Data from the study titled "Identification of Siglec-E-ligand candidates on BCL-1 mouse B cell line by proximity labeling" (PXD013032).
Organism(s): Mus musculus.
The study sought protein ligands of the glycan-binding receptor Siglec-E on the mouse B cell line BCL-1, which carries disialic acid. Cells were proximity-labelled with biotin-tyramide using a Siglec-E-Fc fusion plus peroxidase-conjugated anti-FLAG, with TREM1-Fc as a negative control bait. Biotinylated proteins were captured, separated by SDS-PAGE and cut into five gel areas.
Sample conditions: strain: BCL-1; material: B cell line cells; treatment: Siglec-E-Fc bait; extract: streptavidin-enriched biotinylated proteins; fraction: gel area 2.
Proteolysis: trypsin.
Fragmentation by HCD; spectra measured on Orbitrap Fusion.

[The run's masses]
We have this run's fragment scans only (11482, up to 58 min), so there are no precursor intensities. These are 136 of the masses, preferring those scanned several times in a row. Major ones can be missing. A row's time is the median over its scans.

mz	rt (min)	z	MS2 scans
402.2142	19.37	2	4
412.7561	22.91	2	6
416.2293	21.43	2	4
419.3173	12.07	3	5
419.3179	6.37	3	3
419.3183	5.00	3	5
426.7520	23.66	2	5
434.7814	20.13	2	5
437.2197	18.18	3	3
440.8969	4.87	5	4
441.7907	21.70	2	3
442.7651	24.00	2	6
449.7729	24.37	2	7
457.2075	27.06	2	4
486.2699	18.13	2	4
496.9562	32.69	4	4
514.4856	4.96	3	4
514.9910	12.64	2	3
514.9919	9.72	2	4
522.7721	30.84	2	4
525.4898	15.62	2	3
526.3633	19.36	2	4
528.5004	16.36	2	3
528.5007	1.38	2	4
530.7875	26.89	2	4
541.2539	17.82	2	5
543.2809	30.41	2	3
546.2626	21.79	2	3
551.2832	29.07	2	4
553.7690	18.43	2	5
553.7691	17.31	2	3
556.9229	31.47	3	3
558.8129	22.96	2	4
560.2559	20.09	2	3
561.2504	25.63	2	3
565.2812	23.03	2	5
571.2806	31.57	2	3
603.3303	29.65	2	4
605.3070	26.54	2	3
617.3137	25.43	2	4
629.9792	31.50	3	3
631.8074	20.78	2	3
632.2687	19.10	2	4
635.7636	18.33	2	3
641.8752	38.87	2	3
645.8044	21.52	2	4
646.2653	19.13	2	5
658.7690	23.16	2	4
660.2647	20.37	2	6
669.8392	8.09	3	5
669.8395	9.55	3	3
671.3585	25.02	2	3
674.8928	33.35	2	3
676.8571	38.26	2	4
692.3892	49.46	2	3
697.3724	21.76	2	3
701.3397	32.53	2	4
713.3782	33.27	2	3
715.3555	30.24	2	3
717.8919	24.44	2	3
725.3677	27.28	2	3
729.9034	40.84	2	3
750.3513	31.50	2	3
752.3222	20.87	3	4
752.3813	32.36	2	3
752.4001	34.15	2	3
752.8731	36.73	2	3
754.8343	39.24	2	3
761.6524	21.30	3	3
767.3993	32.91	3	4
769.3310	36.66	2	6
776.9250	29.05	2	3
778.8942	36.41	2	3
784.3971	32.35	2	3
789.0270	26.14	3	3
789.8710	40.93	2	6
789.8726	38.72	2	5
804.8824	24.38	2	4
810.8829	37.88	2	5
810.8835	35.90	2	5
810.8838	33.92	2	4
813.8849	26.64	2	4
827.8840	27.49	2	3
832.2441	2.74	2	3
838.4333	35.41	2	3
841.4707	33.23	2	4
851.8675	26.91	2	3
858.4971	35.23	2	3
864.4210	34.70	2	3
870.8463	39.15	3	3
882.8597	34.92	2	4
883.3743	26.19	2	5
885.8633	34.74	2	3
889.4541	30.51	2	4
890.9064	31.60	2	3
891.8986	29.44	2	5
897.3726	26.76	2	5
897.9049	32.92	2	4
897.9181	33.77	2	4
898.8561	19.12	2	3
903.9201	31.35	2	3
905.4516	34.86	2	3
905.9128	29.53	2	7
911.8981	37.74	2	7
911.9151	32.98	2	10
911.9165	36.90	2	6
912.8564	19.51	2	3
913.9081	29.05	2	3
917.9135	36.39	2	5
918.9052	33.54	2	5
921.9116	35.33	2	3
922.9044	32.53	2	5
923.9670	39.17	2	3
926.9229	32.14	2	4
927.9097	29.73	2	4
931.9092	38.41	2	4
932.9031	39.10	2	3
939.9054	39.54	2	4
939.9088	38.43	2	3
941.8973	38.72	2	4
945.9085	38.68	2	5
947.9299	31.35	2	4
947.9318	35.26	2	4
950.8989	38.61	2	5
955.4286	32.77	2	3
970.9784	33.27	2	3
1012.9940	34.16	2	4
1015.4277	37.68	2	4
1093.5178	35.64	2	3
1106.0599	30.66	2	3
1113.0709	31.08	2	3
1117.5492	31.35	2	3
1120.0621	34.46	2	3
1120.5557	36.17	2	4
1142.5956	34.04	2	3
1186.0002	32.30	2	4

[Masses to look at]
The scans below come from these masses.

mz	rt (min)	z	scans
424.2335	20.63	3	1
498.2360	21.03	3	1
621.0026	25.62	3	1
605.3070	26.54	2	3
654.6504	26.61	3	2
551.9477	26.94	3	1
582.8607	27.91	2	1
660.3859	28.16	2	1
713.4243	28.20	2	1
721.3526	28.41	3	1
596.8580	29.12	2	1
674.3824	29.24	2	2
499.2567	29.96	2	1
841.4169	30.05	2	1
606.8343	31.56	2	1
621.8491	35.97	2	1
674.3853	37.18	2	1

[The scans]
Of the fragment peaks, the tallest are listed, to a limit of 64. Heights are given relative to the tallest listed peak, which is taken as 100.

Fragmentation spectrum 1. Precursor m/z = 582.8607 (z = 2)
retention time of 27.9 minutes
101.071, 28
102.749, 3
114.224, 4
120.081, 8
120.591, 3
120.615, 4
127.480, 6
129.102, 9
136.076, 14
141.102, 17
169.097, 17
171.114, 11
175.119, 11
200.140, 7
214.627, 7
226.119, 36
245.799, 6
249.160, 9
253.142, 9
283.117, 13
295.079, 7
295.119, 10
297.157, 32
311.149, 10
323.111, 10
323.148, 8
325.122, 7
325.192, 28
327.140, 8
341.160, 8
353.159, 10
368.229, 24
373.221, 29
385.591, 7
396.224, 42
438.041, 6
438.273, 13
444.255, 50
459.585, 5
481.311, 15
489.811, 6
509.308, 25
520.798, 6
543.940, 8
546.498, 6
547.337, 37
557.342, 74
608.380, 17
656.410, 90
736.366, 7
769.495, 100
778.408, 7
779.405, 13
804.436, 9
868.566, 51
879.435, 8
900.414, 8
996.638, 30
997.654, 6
Candidate: APQVLVLAPTR (confidence 0.99)
Marked peaks: 101.071 imm Q | 141.102 a2 | 169.097 b2 | 175.119 y1 | 226.119 int(PQ) | 297.157 b3 | 368.229 a4 | 373.221 y3 | 396.224 b4 | 438.273 int(PQVL) | 444.255 y4 | 481.311 a5 | 489.811 y9-H2O²⁺ | 509.308 b5 | 547.337 y10²⁺ | 557.342 y5 | 608.380 b6 | 656.410 y6 | 769.495 y7 | 868.566 y8 | 996.638 y9

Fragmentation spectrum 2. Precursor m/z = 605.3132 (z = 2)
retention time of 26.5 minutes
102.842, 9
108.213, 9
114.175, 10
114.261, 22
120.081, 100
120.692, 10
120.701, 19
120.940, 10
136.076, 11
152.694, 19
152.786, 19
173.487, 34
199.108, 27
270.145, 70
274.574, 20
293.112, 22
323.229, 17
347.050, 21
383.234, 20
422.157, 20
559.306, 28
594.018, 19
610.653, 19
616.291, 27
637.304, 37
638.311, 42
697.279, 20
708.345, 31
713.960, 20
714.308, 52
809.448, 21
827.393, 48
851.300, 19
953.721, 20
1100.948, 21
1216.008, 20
Candidate: [Formyl]-AVAILC[Carbamidomethyl]NHQR (confidence 0.30)
Marked peaks: 199.108 b2 | 270.145 b3 | 383.234 b4 | 697.279 y5-NH3 | 714.308 y5 | 827.393 y6

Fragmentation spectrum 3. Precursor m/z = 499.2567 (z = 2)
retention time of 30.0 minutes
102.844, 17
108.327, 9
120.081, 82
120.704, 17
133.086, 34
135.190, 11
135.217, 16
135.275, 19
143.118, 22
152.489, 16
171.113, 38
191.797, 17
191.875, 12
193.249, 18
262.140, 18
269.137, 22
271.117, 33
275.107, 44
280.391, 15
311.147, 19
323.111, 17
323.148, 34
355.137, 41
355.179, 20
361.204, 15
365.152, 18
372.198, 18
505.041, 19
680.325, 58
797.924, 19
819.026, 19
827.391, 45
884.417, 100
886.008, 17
Candidate: IGFGS[Formyl]FVDK (confidence 0.85)
Marked peaks: 120.081 imm F | 143.118 a2 | 171.113 b2 | 262.140 y2 | 361.204 y3 | 680.325 y6 | 827.391 y7 | 884.417 y8

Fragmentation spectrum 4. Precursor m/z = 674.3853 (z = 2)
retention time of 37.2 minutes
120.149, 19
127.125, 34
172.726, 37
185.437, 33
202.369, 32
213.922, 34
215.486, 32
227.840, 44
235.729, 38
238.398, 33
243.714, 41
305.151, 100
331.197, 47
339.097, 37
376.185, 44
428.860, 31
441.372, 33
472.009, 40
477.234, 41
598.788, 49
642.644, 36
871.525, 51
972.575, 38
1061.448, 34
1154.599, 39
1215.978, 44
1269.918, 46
Candidate: [Formyl]-YLATSQVLLSPK (confidence 0.40)
Marked peaks: 305.151 b2 | 331.197 y3 | 376.185 b3 | 477.234 b4 | 871.525 y8 | 972.575 y9

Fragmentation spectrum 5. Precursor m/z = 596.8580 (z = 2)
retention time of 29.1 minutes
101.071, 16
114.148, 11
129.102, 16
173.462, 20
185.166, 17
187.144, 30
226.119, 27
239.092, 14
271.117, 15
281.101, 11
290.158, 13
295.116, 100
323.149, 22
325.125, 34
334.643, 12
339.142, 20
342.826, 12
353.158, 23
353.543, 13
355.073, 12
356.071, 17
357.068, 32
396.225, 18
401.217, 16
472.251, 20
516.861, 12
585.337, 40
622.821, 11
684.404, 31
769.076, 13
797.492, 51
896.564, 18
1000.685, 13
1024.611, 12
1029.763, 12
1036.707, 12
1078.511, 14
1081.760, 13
Compared with scan 1, this peptide measures about 27.99 Da heavier. Shared peaks include scan 1's b4. Shifted by that mass: scan 1's y3 to 401.217, y4 to 472.251, y5 to 585.337, y6 to 684.404, y7 to 797.492.
Candidate: APQVLVLAPT[Formyl]R (confidence 0.85)
Marked peaks: 101.071 imm Q | 396.225 b4 | 401.217 y3 | 472.251 y4 | 585.337 y5 | 684.404 y6 | 797.492 y7 | 896.564 y8 | 1024.611 y9

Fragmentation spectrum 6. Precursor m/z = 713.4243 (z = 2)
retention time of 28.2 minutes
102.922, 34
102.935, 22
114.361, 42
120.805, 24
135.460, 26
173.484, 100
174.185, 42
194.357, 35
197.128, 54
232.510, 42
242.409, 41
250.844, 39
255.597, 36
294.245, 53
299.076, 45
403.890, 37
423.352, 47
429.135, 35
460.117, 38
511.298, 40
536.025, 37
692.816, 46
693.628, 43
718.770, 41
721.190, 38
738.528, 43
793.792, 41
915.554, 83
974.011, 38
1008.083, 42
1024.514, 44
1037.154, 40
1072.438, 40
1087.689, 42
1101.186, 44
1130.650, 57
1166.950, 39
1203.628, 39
Candidate: VPVSQPVLTLSTGK (confidence 0.60)
Marked peaks: 197.128 b2 | 511.298 b5 | 915.554 y9 | 1130.650 y11

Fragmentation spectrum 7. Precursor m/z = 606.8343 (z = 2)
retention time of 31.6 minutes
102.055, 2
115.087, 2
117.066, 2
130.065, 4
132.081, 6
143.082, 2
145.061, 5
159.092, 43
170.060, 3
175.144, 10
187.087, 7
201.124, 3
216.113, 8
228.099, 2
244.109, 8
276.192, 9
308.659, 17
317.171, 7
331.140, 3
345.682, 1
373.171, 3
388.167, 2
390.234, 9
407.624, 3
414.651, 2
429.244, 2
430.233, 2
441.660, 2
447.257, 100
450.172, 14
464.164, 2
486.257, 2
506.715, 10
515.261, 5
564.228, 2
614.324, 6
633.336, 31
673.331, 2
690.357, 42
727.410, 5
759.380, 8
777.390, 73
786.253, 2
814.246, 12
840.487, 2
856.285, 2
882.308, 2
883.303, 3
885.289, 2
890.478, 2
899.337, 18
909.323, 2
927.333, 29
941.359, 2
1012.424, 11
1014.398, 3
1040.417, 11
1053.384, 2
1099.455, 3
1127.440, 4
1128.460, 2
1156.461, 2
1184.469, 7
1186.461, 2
Candidate: SGIDILVGT[Formyl]PGR (confidence 0.35)
Marked peaks: 117.066 a2 | 145.061 b2 | 373.171 b4 | 486.257 b5 | 515.261 y5 | 614.324 y6 | 727.410 y7 | 840.487 y8

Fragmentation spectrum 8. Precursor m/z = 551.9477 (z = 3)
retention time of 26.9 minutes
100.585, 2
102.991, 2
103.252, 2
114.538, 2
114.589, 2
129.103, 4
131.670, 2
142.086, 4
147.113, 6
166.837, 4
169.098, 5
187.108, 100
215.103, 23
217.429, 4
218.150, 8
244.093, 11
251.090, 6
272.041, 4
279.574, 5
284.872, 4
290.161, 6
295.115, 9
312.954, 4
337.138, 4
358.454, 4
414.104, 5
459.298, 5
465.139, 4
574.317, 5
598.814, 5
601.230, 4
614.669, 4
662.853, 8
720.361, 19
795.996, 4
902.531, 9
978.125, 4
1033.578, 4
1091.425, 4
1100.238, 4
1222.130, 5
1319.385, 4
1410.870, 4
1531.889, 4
Candidate: DVDGAYMTKVDLQAK (confidence 0.99)
Marked peaks: 129.103 y1-H2O | 147.113 y1 | 187.108 a2 | 215.103 b2 | 218.150 y2 | 244.093 int(DGA) | 459.298 y4 | 574.317 y5 | 598.814 y10²⁺ | 662.853 y12²⁺ | 720.361 y13²⁺ | 902.531 y8 | 1033.578 y9

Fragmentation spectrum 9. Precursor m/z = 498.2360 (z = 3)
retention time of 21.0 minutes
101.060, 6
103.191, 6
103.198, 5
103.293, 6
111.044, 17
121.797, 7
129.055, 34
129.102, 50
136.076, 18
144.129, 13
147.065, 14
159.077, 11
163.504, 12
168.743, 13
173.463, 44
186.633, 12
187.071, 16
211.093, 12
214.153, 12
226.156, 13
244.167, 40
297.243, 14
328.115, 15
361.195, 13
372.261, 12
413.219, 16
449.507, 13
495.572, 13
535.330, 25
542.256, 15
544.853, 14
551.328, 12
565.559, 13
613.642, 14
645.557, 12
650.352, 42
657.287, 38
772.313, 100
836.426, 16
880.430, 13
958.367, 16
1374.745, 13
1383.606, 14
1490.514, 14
Candidate: [Formyl]-LRDEDDADYKPK (confidence 0.85)
Marked peaks: 129.102 y1-H2O | 136.076 imm Y | 159.077 int(DA-CO) | 186.633 y3²⁺ | 187.071 int(DA) | 226.156 y2-H2O | 244.167 y2 | 361.195 y6²⁺ | 372.261 y3 | 413.219 b3 | 535.330 y4 | 542.256 b4 | 650.352 y5 | 657.287 b5 | 772.313 b6 | 836.426 y7 | 958.367 b8

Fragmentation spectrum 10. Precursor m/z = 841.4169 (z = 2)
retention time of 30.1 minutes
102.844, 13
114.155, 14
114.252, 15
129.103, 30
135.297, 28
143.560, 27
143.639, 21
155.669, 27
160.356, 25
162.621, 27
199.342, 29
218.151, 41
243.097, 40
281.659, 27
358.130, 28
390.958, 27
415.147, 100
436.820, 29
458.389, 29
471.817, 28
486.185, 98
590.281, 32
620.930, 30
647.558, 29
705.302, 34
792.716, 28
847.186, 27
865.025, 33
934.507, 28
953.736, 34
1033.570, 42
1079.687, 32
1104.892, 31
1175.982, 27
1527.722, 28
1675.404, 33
Candidate: [Formyl]-DVDGAYMTKVDLQAK (confidence 0.40)
Marked peaks: 129.103 y1-H2O | 218.151 y2 | 243.097 b2 | 358.130 b3 | 415.147 b4 | 486.185 b5 | 1033.570 y9

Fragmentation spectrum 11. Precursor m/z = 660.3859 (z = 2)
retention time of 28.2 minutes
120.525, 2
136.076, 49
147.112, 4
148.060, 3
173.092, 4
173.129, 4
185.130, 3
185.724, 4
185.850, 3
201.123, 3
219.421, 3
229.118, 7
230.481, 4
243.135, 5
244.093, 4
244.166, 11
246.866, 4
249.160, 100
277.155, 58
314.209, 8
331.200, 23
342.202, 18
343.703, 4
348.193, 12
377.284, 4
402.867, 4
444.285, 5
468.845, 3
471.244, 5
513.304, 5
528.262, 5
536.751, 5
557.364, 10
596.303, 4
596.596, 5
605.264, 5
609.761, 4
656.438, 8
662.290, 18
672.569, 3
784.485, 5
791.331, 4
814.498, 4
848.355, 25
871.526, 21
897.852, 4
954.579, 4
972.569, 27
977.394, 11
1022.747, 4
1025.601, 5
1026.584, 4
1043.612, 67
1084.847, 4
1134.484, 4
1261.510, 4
Candidate: YLATSQVLLSPK (confidence 0.99)
Marked peaks: 136.076 imm Y | 147.112 y1 | 173.092 int(AT) | 173.129 int(LS-CO) | 185.130 int(LA) | 201.123 int(LS) | 244.166 y2 | 249.160 a2 | 277.155 b2 | 314.209 int(LLS) | 331.200 y3 | 348.193 b3 | 444.285 y4 | 513.304 y10-H2O²⁺ | 557.364 y5 | 656.438 y6 | 784.485 y7 | 871.526 y8 | 954.579 y9-H2O | 972.569 y9 | 1025.601 y10-H2O | 1026.584 y10-NH3 | 1043.612 y10

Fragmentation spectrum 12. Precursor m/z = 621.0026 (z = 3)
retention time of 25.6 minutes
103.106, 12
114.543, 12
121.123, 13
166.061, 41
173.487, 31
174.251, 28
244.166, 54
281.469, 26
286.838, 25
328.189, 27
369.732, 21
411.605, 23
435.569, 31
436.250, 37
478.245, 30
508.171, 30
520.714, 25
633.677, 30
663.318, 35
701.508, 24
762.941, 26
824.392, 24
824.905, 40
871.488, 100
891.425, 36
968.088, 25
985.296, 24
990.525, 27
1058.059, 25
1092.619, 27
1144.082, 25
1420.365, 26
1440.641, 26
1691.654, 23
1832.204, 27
Candidate: [Formyl]-HLQAQGVEVPSKDSLPK (confidence 0.40)
Marked peaks: 166.061 b1 | 244.166 y2 | 328.189 int(VEV) | 436.250 y8²⁺ | 478.245 b4 | 663.318 b6 | 871.488 y8 | 891.425 b8

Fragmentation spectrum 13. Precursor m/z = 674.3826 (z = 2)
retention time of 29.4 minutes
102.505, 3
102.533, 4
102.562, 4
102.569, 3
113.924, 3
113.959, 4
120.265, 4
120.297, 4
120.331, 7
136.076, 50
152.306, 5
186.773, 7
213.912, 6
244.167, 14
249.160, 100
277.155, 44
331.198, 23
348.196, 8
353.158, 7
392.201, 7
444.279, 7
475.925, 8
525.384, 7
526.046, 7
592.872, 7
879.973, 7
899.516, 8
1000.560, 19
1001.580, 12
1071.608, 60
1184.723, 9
Compared with scan 11, the neutral mass is about 27.99 Da heavier. The peaks in common include scan 11's b2, b3, y2, y3 and y4. Moved by the same mass: that scan's y8 to 899.516, y9 to 1000.560, y10 to 1071.608.
Candidate: YLATS[Formyl]QVLLSPK (confidence 0.80)
Marked peaks: 136.076 imm Y | 244.167 y2 | 249.160 a2 | 277.155 b2 | 331.198 y3 | 348.196 b3 | 444.279 y4 | 899.516 y8 | 1000.560 y9 | 1071.608 y10

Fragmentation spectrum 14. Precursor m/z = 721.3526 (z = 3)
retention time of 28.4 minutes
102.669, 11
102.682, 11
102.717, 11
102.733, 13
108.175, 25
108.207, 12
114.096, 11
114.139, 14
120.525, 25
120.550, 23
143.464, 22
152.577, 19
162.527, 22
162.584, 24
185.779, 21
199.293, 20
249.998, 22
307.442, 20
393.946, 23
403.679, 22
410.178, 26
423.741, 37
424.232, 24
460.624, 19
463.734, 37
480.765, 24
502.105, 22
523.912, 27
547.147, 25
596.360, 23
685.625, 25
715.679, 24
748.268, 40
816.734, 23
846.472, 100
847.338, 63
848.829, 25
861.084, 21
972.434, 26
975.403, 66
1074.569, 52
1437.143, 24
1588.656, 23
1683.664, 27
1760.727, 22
Candidate: SRGDC[Carbamidomethyl]DGVQINNPVT[Formyl]FQVK (confidence 0.35)
Marked peaks: 423.741 y7²⁺ | 480.765 y8²⁺ | 715.679 p-NH3³⁺ | 748.268 b7 | 846.472 y7 | 847.338 b8 | 975.403 b9 | 1074.569 y9

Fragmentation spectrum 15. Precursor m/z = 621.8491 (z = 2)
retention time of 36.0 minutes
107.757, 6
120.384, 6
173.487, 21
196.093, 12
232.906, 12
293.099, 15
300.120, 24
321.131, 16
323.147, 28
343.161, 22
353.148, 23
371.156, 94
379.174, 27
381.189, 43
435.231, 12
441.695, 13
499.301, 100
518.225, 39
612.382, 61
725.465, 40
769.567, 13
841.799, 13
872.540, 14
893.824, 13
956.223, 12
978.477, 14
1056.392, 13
Candidate: [Gln->pyro-Glu]-QSTAFIIPVQR (confidence 0.99)
Marked peaks: 300.120 b3 | 343.161 a4 | 353.148 b4-H2O | 371.156 b4 | 499.301 y4 | 518.225 b5 | 612.382 y5 | 725.465 y6 | 872.540 y7

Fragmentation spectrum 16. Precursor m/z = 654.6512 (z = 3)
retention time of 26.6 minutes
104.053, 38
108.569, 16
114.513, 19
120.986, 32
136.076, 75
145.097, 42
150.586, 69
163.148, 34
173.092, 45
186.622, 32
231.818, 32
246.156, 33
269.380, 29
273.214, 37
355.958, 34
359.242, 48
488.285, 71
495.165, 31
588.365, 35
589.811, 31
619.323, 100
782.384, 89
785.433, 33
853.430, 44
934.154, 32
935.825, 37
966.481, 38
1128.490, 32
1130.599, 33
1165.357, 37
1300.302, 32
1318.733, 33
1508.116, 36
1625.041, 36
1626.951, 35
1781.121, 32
Candidate: ATMTVDKSSSTAYMELAR (confidence 0.90)
Marked peaks: 104.053 imm M | 136.076 imm Y | 145.097 a2 | 173.092 b2 | 246.156 y2 | 359.242 y3 | 488.285 y4 | 619.323 y5 | 782.384 y6 | 853.430 y7

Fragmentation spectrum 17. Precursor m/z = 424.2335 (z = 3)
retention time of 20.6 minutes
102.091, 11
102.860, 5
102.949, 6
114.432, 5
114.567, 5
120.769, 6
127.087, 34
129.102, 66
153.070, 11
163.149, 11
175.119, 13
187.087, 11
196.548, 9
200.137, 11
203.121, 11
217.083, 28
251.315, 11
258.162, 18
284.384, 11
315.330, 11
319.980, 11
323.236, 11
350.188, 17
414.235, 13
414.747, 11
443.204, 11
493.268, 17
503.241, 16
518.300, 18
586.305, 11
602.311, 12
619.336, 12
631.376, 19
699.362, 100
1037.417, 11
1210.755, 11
Candidate: VWGTKPVC[Carbamidomethyl]APR (confidence 0.99)
Marked peaks: 175.119 y1 | 258.162 a2 | 350.188 y6²⁺ | 414.235 y7²⁺ | 493.268 y9²⁺ | 503.241 y4 | 586.305 y10²⁺ | 602.311 y5 | 699.362 y6

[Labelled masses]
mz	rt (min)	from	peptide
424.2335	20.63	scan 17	VWGTKPVC[Carbamidomethyl]APR
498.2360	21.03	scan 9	[Formyl]-LRDEDDADYKPK
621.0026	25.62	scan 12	[Formyl]-HLQAQGVEVPSKDSLPK (only a guess)
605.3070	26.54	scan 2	[Formyl]-AVAILC[Carbamidomethyl]NHQR (only a guess)
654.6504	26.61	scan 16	ATMTVDKSSSTAYMELAR
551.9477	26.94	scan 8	DVDGAYMTKVDLQAK
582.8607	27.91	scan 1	APQVLVLAPTR
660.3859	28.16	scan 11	YLATSQVLLSPK
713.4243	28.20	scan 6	VPVSQPVLTLSTGK (uncertain)
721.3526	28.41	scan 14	SRGDC[Carbamidomethyl]DGVQINNPVT[Formyl]FQVK (only a guess)
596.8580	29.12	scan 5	APQVLVLAPT[Formyl]R
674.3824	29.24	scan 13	YLATS[Formyl]QVLLSPK (uncertain)
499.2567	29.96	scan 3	IGFGS[Formyl]FVDK
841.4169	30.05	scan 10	[Formyl]-DVDGAYMTKVDLQAK (only a guess)
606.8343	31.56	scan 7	SGIDILVGT[Formyl]PGR (only a guess)
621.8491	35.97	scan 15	[Gln->pyro-Glu]-QSTAFIIPVQR
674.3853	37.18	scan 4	[Formyl]-YLATSQVLLSPK (only a guess)